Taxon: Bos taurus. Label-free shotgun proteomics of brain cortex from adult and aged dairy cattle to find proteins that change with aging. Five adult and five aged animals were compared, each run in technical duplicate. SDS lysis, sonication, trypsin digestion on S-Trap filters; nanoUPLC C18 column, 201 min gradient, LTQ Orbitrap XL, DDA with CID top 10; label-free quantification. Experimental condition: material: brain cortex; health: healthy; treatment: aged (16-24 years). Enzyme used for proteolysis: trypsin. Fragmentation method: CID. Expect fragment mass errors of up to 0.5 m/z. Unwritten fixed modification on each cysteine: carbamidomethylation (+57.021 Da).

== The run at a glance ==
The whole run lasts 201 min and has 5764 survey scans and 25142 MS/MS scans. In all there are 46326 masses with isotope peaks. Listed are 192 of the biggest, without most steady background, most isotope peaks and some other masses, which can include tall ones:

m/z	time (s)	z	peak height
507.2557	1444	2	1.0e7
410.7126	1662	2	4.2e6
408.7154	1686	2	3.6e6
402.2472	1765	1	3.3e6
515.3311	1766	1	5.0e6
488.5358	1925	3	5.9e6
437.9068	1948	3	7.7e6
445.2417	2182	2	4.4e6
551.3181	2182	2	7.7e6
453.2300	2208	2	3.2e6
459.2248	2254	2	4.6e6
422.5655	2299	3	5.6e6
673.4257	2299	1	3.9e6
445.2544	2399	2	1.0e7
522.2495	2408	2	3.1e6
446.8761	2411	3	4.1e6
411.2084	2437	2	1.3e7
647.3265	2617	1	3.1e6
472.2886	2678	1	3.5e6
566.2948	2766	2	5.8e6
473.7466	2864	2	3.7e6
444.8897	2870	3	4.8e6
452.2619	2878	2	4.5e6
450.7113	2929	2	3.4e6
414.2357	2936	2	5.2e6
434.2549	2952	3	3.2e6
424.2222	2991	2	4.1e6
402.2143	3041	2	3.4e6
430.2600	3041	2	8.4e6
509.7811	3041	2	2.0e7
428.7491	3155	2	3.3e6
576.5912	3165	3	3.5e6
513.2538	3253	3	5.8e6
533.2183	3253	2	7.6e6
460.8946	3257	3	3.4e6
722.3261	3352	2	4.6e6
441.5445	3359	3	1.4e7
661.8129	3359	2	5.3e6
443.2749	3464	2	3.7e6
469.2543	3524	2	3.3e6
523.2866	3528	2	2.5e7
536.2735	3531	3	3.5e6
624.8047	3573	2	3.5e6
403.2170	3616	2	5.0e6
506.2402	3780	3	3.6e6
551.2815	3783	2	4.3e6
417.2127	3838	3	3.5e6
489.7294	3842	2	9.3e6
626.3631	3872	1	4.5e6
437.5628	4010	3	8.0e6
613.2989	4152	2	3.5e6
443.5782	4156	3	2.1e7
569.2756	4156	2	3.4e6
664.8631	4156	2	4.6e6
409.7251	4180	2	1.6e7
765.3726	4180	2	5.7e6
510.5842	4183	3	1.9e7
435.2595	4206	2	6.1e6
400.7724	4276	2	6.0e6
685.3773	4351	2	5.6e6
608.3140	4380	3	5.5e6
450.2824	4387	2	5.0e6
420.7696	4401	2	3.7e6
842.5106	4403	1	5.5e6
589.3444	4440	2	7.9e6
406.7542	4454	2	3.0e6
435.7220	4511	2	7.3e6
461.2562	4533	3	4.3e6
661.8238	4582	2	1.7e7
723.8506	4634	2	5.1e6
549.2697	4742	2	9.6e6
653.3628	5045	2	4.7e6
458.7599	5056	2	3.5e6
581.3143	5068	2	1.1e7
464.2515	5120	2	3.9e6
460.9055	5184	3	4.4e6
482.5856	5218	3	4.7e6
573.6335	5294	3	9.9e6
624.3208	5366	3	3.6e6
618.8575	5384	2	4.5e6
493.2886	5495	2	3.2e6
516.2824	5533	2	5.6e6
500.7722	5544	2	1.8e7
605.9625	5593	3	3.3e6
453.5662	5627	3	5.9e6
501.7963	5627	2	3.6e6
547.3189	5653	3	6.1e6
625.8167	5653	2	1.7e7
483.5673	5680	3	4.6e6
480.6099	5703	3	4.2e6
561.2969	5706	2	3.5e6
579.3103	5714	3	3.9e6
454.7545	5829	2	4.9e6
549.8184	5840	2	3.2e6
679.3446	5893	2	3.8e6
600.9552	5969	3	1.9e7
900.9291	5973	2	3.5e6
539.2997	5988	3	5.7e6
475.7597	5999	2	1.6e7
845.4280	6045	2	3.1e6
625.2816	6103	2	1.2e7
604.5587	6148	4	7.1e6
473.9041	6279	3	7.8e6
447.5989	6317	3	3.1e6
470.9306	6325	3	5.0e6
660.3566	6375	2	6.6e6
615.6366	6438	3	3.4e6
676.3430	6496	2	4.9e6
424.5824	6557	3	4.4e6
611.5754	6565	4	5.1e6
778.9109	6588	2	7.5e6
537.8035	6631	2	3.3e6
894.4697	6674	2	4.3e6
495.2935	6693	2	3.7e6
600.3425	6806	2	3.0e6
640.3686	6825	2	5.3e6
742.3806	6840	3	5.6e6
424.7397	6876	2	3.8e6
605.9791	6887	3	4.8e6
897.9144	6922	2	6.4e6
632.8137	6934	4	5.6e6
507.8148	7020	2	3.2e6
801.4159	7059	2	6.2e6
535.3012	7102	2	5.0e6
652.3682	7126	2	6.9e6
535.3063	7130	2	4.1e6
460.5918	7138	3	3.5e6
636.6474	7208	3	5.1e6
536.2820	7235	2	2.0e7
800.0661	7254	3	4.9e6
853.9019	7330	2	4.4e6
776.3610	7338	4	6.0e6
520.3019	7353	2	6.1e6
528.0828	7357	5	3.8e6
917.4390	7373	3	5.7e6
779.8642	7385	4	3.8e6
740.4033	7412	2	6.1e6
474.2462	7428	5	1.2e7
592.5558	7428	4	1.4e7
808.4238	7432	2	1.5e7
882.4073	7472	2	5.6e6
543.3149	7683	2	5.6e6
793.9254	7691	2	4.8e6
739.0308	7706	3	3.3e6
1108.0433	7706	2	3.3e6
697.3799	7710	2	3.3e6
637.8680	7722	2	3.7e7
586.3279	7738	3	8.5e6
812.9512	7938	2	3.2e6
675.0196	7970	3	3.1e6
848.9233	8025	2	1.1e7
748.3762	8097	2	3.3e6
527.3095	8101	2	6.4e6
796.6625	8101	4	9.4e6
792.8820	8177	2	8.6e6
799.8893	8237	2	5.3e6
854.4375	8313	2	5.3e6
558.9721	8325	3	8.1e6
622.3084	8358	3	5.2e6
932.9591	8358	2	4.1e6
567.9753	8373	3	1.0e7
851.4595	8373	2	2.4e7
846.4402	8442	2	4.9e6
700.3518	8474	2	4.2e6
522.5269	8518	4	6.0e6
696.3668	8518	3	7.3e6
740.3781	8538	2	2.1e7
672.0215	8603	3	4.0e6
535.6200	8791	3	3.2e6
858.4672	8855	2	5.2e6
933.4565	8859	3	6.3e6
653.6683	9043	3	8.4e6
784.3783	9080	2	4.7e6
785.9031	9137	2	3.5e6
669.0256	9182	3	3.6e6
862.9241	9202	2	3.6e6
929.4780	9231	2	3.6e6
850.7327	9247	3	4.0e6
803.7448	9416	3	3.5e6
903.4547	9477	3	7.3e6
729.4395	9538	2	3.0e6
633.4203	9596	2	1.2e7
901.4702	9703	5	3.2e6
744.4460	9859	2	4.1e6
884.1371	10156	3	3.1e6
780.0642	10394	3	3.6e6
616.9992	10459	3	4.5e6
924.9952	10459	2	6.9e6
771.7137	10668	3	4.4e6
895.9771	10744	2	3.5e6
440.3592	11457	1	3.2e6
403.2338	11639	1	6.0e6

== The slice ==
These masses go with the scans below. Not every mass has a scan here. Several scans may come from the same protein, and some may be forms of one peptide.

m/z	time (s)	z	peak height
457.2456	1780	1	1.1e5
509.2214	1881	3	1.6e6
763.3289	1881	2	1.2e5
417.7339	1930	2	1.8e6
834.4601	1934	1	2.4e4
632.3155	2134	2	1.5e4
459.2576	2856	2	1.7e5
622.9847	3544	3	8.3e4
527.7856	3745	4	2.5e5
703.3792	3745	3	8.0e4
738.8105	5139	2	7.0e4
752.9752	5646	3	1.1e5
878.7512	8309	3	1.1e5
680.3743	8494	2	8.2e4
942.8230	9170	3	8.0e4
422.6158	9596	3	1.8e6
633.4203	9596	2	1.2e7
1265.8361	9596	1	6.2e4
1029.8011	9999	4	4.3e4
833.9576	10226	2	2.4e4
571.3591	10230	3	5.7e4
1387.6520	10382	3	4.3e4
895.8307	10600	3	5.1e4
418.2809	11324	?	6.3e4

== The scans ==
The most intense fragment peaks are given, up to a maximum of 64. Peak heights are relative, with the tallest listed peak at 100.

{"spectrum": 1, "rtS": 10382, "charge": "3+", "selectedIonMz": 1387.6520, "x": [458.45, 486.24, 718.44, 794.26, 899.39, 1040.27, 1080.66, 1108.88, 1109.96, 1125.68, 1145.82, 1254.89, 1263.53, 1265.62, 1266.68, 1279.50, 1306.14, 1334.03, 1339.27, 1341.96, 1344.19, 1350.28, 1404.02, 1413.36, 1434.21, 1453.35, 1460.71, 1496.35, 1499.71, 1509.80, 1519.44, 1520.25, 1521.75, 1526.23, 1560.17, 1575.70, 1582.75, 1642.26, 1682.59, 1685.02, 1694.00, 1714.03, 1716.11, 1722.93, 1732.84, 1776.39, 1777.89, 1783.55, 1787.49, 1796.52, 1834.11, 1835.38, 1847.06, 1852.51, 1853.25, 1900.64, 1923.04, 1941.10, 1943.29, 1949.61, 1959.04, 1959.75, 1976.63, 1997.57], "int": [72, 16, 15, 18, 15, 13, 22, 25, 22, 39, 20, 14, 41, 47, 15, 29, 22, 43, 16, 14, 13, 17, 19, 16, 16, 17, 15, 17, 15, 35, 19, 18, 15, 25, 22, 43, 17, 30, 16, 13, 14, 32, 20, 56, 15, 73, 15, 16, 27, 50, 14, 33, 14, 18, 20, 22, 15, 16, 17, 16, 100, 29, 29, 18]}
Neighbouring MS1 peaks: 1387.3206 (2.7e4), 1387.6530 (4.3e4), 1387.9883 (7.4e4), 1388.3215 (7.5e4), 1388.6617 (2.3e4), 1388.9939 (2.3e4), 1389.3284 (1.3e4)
Possible peptides:
1) IPDPSTWTLNPDASYVYYCAN[+0.9840]ETVHGVEFDFIPDVK (prob. 0.25)
2) IPDPSTWTLNPDASYVYYCANETVHGVEFDFIPDVK isolated at M+1 (prob. 0.20)
A deamidated peptide is hard to tell from a heavier isotope of the unmodified one.
Peak assignments for the leading candidate: 458.45 y4 | 718.44 y6 | 1265.62 y11 | 1847.06 y16 | 1334.03 y22^2+ | 1575.70 y27^2+ | 1279.50 y33^3+ | 1350.28 y35^3+ | 1125.68 b10 | 1852.51 b32^2+ | 1509.80 y26-H2O^2+ | 1949.61 b34-H2O^2+ | 1266.68 y11 isotope

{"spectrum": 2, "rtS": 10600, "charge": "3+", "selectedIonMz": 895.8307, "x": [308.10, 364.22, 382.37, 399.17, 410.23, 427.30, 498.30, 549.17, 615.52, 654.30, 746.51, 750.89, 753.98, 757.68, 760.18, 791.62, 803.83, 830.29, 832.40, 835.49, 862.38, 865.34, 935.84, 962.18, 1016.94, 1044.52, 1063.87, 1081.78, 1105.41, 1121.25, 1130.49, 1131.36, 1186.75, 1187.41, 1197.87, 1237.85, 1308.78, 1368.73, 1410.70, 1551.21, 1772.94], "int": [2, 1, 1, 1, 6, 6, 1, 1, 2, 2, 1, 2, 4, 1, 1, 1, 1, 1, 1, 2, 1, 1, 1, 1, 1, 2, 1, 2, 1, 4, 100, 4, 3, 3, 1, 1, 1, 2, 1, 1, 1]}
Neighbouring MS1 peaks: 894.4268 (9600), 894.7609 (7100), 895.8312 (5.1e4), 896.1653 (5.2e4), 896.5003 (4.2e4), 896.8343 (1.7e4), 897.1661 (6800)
Possible peptides:
1) AGANLPEEQLGALIAGTHTLLQQALR (prob. 0.90)
Peak assignments: 308.10 y5^2+ | 1130.49 y21^2+ | 1186.75 y22^2+ | 427.30 b5 | 1121.25 y21-H2O^2+ | 410.23 b5-NH3

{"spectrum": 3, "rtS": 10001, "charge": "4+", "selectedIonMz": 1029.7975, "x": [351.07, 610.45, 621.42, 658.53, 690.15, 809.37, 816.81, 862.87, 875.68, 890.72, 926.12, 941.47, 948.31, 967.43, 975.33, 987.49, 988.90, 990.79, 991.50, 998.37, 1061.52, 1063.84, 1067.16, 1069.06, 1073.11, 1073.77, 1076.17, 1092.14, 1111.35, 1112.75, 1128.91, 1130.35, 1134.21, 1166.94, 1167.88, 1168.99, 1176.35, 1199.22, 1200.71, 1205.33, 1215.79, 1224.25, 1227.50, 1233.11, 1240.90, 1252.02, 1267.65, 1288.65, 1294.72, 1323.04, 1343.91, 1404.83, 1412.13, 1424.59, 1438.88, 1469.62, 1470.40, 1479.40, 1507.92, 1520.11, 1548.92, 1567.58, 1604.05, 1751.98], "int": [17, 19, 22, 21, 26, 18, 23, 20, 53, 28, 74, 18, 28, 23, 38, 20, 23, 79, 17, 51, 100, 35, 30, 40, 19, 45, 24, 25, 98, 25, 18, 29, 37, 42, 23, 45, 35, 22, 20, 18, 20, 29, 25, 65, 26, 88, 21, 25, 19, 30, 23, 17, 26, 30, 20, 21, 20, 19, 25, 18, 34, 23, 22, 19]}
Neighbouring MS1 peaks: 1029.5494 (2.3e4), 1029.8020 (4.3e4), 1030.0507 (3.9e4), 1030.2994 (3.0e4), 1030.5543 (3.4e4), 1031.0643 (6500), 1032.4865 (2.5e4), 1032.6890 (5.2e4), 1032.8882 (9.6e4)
Possible peptides:
1) SFQGPVLIGSSHGGVN[+0.9840]IEDVAAETPEAIVKEPIDIVEGIK (prob. 0.45)
2) SFQGPVLIGSSHGGVNIEDVAAETPEAIVKEPIDIVEGIK isolated at M+1 (prob. 0.25)
3) SFQ[+0.9840]GPVLIGSSHGGVNIEDVAAETPEAIVKEPIDIVEGIK (prob. 0.20)
A deamidated peptide is hard to tell from a heavier isotope of the unmodified one.
Peak assignments for the leading candidate: 658.53 y6 | 1112.75 y10 | 1240.90 y11 | 875.68 y16^2+ | 926.12 y17^2+ | 990.79 y18^2+ | 1061.52 y20^2+ | 1111.35 y21^2+ | 1168.99 y22^2+ | 1200.71 y35^3+ | 1252.02 y37^3+ | 1294.72 y38^3+ | 1343.91 y39^3+ | 1267.65 b13 | 998.37 b20^2+ | 1069.06 b22^2+ | 1438.88 b29^2+ | 1567.58 b31^2+

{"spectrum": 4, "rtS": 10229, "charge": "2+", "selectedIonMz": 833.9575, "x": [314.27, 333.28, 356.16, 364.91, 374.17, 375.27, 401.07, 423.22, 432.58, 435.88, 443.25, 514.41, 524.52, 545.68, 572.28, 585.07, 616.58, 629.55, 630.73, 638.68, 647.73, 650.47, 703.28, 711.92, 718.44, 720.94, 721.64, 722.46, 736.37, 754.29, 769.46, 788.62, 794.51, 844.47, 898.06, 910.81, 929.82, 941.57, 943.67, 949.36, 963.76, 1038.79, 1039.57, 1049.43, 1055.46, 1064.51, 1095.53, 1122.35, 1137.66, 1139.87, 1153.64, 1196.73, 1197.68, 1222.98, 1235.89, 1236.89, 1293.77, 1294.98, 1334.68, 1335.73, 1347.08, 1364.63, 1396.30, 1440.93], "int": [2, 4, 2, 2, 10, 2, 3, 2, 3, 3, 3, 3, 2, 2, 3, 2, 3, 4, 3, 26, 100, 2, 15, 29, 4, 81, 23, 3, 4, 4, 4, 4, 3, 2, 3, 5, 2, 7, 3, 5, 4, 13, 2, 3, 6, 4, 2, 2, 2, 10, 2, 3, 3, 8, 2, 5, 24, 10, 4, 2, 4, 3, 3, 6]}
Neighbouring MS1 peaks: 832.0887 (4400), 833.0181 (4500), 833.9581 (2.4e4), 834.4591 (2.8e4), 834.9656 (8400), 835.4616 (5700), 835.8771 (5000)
Possible peptides:
1) IIFPGTGYLCLVWK (prob. 0.99)
Peak assignments: 333.28 y2 | 1038.79 y8 | 1139.87 y9 | 1196.73 y10 | 1293.77 y11 | 647.73 y11^2+ | 1440.93 y12 | 720.94 y12^2+ | 374.17 b3 | 629.55 b6 | 1235.89 b11 | 1334.68 b12 | 638.68 y11-H2O^2+ | 711.92 y12-H2O^2+ | 443.25 a4 | 375.27 b3 isotope | 1197.68 y10 isotope | 1335.73 b12 isotope

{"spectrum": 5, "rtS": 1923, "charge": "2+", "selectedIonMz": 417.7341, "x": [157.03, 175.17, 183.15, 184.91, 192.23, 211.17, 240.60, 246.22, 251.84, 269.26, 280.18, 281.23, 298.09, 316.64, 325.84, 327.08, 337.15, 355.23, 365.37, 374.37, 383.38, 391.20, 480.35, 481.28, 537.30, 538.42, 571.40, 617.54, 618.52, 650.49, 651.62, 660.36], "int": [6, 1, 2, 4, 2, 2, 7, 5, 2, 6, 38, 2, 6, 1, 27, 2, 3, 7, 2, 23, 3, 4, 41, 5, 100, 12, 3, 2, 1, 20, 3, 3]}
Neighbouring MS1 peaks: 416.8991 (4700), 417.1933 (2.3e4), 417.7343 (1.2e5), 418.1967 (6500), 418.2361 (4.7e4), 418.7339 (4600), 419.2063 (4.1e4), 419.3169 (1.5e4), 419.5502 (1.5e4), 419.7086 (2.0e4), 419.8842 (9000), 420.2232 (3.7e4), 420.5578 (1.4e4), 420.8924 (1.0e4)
Possible peptides:
1) SPLGPHAR (prob. 0.99)
Peak assignments: 175.17 y1 | 246.22 y2 | 383.38 y3 | 480.35 y4 | 537.30 y5 | 269.26 y5^2+ | 650.49 y6 | 325.84 y6^2+ | 374.37 y7^2+ | 298.09 b3 | 355.23 b4 | 660.36 b7 | 280.18 b3-H2O | 337.15 b4-H2O | 571.40 b6-H2O | 481.28 y4 isotope | 538.42 y5 isotope | 651.62 y6 isotope

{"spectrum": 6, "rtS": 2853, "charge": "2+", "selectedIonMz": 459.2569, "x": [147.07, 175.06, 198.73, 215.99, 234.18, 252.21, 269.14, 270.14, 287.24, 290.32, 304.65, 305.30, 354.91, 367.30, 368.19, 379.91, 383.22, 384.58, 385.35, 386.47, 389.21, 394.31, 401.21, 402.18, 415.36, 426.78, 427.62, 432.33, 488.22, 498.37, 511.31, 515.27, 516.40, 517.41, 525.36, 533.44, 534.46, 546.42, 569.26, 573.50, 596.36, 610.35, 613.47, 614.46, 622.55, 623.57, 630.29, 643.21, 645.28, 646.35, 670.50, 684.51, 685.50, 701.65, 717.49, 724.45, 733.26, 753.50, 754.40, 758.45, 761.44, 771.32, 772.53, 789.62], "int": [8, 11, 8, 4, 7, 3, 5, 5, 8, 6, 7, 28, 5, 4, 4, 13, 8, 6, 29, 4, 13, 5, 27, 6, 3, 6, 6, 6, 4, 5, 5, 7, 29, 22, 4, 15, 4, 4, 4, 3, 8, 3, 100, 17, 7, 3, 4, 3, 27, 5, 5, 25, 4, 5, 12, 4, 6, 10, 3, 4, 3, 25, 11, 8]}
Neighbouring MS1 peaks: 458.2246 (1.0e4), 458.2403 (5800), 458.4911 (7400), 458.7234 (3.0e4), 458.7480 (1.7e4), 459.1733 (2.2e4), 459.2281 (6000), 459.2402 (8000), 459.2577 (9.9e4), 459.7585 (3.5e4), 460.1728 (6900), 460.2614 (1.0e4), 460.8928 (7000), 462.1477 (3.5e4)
Possible peptides:
1) RLDLDASK (prob. 0.99)
Peak assignments: 234.18 y2 | 305.30 y3 | 533.44 y5 | 761.44 y7 | 385.35 b3 | 498.37 b4 | 613.47 b5 | 684.51 b6 | 287.24 y3-H2O | 516.40 y5-NH3 | 252.21 b2-H2O | 367.30 b3-H2O | 596.36 b5-NH3 | 753.50 b7-H2O | 386.47 b3 isotope | 534.46 y5 isotope | 614.46 b5 isotope | 685.50 b6 isotope

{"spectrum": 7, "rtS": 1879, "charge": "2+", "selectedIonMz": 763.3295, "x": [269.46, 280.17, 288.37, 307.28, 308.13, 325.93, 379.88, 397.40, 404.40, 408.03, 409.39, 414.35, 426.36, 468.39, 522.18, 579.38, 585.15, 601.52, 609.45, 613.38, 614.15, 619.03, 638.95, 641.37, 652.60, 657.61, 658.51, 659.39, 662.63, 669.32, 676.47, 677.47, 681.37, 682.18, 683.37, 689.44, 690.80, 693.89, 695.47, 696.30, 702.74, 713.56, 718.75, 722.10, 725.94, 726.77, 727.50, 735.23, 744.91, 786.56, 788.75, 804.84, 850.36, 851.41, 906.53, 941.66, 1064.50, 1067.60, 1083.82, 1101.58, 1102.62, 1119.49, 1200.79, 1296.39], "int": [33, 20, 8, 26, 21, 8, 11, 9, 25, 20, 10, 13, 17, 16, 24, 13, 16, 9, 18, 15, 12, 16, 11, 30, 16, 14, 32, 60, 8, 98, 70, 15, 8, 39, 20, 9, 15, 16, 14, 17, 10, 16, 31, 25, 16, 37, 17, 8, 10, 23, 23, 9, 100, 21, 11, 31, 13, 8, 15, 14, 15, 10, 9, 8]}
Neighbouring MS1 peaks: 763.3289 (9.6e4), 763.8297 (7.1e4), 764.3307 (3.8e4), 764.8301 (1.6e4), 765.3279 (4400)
Possible peptides:
1) GMHVCHQPGNTCK (prob. 0.99)
Peak assignments: 307.28 y2 | 408.03 y3 | 522.18 y4 | 579.38 y5 | 676.47 y6 | 941.66 y8 | 1101.58 y9 | 669.32 y11^2+ | 325.93 b3 | 585.15 b5 | 722.10 b6 | 850.36 b7 | 681.37 b12-H2O^2+ | 677.47 y6 isotope | 851.41 b7 isotope

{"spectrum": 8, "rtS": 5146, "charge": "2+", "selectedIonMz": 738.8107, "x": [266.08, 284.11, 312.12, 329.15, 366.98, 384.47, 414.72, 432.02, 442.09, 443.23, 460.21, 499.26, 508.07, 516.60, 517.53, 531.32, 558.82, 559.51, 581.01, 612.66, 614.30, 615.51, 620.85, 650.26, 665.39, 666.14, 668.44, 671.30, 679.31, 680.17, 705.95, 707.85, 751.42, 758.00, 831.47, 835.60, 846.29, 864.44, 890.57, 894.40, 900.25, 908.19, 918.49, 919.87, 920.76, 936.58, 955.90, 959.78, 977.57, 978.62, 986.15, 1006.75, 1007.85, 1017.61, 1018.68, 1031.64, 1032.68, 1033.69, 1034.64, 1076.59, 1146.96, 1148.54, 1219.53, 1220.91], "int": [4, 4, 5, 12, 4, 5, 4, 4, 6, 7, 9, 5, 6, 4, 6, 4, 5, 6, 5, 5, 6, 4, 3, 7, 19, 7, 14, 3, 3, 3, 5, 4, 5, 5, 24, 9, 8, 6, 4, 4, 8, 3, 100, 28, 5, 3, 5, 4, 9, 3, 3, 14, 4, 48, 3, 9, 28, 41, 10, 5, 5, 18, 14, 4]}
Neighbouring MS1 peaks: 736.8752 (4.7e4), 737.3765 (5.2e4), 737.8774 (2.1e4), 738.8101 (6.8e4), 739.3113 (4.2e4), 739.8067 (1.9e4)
Possible peptides:
1) CPAMVSYCMTTR (prob. 0.99)
Peak assignments: 668.44 y5 | 831.47 y6 | 918.49 y7 | 1017.61 y8 | 1148.54 y9 | 1219.53 y10 | 329.15 b3 | 460.21 b4 | 442.09 b4-H2O | 531.32 a5 | 1018.68 y8 isotope

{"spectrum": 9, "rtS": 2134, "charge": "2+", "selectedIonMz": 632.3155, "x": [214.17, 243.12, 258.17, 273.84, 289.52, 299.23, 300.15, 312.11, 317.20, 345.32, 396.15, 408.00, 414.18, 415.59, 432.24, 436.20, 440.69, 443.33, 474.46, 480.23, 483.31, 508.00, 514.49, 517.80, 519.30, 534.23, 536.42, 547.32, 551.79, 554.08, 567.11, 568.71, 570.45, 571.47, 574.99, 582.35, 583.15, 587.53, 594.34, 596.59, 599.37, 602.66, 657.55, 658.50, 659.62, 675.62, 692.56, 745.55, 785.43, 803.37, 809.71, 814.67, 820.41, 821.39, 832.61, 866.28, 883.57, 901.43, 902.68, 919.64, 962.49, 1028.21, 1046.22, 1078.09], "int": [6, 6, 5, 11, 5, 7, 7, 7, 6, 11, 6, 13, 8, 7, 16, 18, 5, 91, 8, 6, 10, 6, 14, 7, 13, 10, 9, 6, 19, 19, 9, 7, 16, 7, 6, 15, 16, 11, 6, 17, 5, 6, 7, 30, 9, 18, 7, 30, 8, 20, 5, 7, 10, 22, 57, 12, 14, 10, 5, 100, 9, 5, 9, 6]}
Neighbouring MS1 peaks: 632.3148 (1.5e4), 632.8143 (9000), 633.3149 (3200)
Possible peptides:
1) SSGLSSSSQPAGAK (prob. 0.99)
Peak assignments: 443.33 y5 | 658.50 y7 | 745.55 y8 | 832.61 y9 | 919.64 y10 | 345.32 b4 | 432.24 b5 | 519.30 b6 | 821.39 b9 | 814.67 y9-H2O | 408.00 y9-H2O^2+ | 214.17 b3-H2O | 414.18 b5-H2O | 803.37 b9-H2O | 317.20 a4 | 901.43 b10-NH3 or y10-H2O | 659.62 y7 isotope

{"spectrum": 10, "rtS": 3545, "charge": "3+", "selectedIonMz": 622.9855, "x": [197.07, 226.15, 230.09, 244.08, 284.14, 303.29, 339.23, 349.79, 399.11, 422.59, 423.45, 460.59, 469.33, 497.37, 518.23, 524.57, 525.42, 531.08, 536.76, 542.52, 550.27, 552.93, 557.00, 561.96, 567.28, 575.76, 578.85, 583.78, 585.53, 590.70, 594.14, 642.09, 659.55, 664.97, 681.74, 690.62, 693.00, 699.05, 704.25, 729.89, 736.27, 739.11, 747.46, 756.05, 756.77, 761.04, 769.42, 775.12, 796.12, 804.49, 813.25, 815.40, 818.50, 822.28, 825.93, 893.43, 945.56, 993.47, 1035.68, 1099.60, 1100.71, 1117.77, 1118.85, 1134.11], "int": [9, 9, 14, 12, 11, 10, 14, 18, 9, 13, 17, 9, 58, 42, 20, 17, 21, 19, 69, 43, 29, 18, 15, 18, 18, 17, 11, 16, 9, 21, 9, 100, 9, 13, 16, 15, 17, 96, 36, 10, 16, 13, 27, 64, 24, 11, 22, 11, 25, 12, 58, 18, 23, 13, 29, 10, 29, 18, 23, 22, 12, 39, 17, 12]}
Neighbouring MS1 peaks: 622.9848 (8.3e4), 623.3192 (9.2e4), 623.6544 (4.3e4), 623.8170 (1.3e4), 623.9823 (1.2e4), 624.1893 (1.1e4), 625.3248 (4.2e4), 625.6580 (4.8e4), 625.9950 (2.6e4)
Possible peptides:
1) ELNNNCEPVVTQPKPK (prob. 0.99)
Peak assignments: 244.08 y2 | 469.33 y4 | 349.79 y6^2+ | 993.47 y9 | 497.37 y9^2+ | 561.96 y10^2+ | 642.09 y11^2+ | 699.05 y12^2+ | 756.05 y13^2+ | 813.25 y14^2+ | 542.52 y14^3+ | 585.53 b10^2+ | 339.23 b3-H2O | 567.28 b5-H2O

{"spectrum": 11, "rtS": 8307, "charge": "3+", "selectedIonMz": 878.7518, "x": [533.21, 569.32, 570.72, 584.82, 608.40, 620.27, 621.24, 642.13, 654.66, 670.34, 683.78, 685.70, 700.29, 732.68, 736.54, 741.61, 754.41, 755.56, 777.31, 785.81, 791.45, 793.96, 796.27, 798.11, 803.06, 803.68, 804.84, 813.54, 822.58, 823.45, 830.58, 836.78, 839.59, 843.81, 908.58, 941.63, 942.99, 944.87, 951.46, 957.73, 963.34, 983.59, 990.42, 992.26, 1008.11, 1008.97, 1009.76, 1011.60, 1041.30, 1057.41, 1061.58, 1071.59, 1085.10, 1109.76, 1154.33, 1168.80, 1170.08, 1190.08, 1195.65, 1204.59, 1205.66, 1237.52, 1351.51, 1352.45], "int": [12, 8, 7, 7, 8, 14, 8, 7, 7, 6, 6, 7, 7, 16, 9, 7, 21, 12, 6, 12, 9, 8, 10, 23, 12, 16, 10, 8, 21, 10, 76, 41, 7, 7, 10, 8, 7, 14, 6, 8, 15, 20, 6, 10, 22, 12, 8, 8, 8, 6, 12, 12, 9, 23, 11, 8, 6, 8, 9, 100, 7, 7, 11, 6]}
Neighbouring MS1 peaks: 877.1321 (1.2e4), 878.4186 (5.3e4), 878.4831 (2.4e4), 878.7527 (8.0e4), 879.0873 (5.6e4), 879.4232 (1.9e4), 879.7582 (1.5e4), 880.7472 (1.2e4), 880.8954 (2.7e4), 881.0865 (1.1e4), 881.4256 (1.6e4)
Possible peptides:
1) LLPFHLQLFQNNCGESDQDTEK isolated at M+1 (prob. 0.40)
2) LLPFHLQLFQNN[+0.9840]CGESDQDTEK (prob. 0.25)
3) LLPFHLQLFQN[+0.9840]NCGESDQDTEK (prob. 0.15)
4) LLPFHLQLFQ[+0.9840]NNCGESDQDTEK (prob. 0.05)
Peak assignments for the leading candidate: 620.27 y5 | 951.46 y8 | 584.82 y10^2+ | 836.78 y14^2+ | 608.40 b5 | 1109.76 b9 | 1237.52 b10 | 813.54 b13^2+ | 1071.59 b18^2+ | 990.42 y9-H2O

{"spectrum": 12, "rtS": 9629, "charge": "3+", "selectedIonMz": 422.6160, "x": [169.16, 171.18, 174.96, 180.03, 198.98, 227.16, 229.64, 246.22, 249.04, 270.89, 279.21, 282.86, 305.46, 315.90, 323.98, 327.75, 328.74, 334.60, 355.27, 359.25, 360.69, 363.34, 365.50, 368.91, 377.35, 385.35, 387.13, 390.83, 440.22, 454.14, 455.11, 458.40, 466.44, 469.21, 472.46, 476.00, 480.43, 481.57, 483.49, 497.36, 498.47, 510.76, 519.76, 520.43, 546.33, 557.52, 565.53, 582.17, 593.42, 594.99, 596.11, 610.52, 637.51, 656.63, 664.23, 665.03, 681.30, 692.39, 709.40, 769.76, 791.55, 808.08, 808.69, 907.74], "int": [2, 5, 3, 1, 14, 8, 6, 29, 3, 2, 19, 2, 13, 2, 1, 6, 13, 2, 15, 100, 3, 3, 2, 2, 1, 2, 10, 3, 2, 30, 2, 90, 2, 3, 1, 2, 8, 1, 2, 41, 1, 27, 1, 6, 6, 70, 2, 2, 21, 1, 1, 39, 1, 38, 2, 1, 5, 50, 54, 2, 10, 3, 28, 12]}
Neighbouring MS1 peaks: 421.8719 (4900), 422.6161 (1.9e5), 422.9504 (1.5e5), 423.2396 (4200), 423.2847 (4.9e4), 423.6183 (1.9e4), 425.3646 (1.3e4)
Possible peptides:
1) LLGNVLVVVLAR (prob. 0.99)
Peak assignments: 246.22 y2 | 359.25 y3 | 458.40 y4 | 557.52 y5 | 279.21 y5^2+ | 656.63 y6 | 328.74 y6^2+ | 385.35 y7^2+ | 520.43 y10^2+ | 227.16 b2 | 497.36 b5 | 610.52 b6 | 709.40 b7 | 355.27 b7^2+ | 808.69 b8 | 907.74 b9 | 454.14 b9^2+ | 510.76 b10^2+ | 480.43 b5-NH3 | 593.42 b6-NH3 | 791.55 b8-NH3 | 481.57 b5-NH3 isotope | 498.47 b5 isotope

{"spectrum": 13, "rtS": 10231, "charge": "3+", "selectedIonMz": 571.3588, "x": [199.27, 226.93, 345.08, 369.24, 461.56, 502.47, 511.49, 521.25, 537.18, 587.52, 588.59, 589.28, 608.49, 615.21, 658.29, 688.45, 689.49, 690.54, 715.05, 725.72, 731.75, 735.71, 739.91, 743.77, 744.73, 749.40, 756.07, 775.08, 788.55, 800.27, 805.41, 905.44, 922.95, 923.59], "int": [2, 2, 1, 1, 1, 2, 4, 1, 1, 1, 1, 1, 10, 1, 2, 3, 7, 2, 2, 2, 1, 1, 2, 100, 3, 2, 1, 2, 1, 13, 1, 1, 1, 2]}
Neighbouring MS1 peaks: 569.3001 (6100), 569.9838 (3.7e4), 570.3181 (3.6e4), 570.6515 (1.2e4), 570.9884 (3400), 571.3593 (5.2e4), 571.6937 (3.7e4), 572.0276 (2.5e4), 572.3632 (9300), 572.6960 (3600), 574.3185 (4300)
Possible peptides:
1) LLGNVLVVVLARNFGK (prob. 0.90)
Peak assignments: 608.49 y11^2+ | 715.05 y13^2+ | 743.77 y14^2+ | 800.27 y15^2+

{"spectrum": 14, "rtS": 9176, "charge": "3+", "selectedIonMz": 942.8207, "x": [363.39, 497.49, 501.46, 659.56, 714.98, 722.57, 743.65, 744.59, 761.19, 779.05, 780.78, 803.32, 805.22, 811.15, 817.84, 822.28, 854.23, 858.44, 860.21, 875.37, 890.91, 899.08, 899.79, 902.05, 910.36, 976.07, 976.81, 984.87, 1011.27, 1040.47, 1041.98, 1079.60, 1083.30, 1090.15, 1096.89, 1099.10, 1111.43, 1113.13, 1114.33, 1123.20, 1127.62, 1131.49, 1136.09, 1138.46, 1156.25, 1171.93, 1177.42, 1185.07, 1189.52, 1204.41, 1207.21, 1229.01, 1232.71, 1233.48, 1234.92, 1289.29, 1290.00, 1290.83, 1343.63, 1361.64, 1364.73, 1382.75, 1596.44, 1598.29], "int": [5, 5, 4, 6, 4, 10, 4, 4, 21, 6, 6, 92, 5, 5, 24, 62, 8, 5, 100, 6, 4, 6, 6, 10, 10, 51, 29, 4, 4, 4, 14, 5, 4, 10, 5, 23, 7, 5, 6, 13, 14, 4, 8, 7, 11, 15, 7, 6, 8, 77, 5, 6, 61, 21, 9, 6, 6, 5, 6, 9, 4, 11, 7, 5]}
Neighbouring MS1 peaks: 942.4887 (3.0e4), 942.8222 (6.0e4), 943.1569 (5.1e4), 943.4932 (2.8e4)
Possible peptides:
1) TFIGPGGNMPGYLRPETAQGIFLNFK isolated at M+1 (prob. 0.30)
2) TFIGPGGNMPGYLRPETAQGIFLN[+0.9840]FK (prob. 0.25)
3) TFIGPGGN[+0.9840]MPGYLRPETAQGIFLNFK (prob. 0.20)
4) TFIGPGGNMPGYLRPETAQ[+0.9840]GIFLNFK (prob. 0.10)
Peak assignments for the leading candidate: 1138.46 y10 | 1364.73 y12 | 761.19 y13^2+ | 817.84 y14^2+ | 899.08 y15^2+ | 976.07 y17^2+ | 1041.98 y18^2+ | 1204.41 y22^2+ | 803.32 y22^3+ | 1232.71 y23^2+ | 822.28 y23^3+ | 1289.29 y24^2+ | 860.21 y24^3+ | 875.37 b9 | 1079.60 b21^2+ | 858.44 b9-NH3 | 722.57 b14-H2O^2+

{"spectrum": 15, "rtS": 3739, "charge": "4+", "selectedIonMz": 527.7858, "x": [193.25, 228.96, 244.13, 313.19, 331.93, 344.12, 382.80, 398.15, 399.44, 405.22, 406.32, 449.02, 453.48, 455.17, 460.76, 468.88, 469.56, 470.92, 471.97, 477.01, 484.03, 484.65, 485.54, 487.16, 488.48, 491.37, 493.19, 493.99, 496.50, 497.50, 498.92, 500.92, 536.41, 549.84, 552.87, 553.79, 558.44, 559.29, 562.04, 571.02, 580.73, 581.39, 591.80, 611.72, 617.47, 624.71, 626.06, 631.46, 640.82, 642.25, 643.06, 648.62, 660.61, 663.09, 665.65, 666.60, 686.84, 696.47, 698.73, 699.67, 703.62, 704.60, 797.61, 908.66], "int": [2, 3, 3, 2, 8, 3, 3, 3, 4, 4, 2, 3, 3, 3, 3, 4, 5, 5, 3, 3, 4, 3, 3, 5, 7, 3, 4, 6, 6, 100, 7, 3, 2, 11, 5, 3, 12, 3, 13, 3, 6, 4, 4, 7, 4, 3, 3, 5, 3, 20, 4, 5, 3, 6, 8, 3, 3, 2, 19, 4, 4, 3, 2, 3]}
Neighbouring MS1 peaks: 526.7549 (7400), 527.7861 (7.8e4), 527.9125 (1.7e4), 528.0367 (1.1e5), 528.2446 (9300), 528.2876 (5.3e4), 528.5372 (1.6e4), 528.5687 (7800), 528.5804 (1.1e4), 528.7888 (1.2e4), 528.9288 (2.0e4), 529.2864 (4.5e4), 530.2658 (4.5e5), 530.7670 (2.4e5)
Compared with scan 10, this peptide measures about 241.18 Da heavier. Shared peaks include scan 10's y4, y9^2+, y10^2+ and y11^2+.
Possible peptides:
1) IKELNNNCEPVVTQPKPK (prob. 0.99)
Peak assignments: 469.56 y4 | 698.73 y6 | 797.61 y7 | 497.50 y9^2+ | 562.04 y10^2+ | 642.25 y11^2+ | 484.65 b4 | 558.44 b9^2+ | 699.67 y6 isotope

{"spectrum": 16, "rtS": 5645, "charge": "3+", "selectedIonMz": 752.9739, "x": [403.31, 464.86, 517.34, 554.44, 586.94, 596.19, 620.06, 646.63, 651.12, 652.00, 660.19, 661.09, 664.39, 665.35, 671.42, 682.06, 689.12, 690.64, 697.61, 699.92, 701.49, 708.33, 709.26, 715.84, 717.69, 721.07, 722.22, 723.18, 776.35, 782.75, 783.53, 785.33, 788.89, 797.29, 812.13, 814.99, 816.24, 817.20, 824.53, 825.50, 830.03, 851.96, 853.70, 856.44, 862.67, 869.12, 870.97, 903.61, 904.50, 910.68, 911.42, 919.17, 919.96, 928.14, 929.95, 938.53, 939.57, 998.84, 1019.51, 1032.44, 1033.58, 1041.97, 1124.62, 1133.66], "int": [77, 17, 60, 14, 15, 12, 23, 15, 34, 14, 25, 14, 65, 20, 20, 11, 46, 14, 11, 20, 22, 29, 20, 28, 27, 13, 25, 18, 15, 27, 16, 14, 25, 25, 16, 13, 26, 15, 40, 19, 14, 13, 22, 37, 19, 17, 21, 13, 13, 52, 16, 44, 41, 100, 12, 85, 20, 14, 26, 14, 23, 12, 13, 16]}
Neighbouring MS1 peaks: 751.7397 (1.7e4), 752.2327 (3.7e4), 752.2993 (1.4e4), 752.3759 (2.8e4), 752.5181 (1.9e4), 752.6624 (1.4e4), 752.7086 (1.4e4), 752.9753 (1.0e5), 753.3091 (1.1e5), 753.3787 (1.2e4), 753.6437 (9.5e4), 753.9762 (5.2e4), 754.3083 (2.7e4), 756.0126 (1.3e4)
Possible peptides:
1) LDCHVCAYNGENCFNPMR (prob. 0.99)
Peak assignments: 403.31 y3 | 517.34 y4 | 664.39 y5 | 824.53 y6 | 938.53 y7 | 1124.62 y9 | 620.06 y10^2+ | 701.49 y11^2+ | 785.33 b6 | 856.44 b7 | 1019.51 b8 | 797.29 b13^2+ | 870.97 b14^2+ | 928.14 b15^2+ | 1041.97 b17^2+ | 586.94 b10-H2O^2+ | 919.17 b15-H2O^2+ | 665.35 y5 isotope | 825.50 y6 isotope | 939.57 y7 isotope

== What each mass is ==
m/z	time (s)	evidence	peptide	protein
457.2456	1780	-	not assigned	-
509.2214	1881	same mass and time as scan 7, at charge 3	GMHVCHQPGNTCK	SYP
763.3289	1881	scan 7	GMHVCHQPGNTCK	SYP
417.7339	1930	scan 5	SPLGPHAR	MBP
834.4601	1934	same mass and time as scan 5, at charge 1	SPLGPHAR	MBP
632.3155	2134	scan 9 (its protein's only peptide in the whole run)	SSGLSSSSQPAGAK	ARHGAP44 (rests on one peptide)
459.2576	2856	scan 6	RLDLDASK	SH3GLB2
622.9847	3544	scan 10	ELNNNCEPVVTQPKPK	HSPH1
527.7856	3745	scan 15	IKELNNNCEPVVTQPKPK	HSPH1
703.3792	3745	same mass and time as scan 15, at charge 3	IKELNNNCEPVVTQPKPK	HSPH1
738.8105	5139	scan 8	CPAMVSYCMTTR	LYNX1
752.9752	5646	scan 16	LDCHVCAYNGENCFNPMR	LYNX1
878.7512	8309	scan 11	LLPFHLQLFQNNCGESDQDTEK isolated at M+1 (modification uncertain)	ENDOD1
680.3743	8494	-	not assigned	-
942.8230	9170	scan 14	TFIGPGGNMPGYLRPETAQGIFLNFK isolated at M+1 (only a guess)	GARS1, if the peptide is right
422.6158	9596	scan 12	LLGNVLVVVLAR	HBB (or a close relative)
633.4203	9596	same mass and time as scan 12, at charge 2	LLGNVLVVVLAR	HBB (or a close relative)
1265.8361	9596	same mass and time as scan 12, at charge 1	LLGNVLVVVLAR	HBB (or a close relative)
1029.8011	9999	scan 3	SFQGPVLIGSSHGGVN[+0.9840]IEDVAAETPEAIVKEPIDIVEGIK (uncertain)	SUCLA2
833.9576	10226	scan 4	IIFPGTGYLCLVWK	FASN
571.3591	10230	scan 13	LLGNVLVVVLARNFGK	HBB (or a close relative)
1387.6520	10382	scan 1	IPDPSTWTLNPDASYVYYCAN[+0.9840]ETVHGVEFDFIPDVK (only a guess)	PSAT1, if the peptide is right
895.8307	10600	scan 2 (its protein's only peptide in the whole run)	AGANLPEEQLGALIAGTHTLLQQALR	COMMD5 (rests on one peptide)
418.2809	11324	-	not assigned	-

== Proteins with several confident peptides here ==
- Scans 8 and 16: 2 peptides of Ly-6/neurotoxin-like protein 1 (LYNX1, Q1RMQ4). These scans cover residues 21-50 of its 116 residues.
- Scans 10 and 15: 2 peptides of Heat shock protein 105 kDa (HSPH1, Q0IIM3). These scans cover residues 790-807 of its 859 residues.
- Scans 12 and 13: 2 peptides of Hemoglobin subunit beta (HBB, P02070). These scans cover residues 104-119 of its 145 residues. 1 of the peptides could also come from a close relative.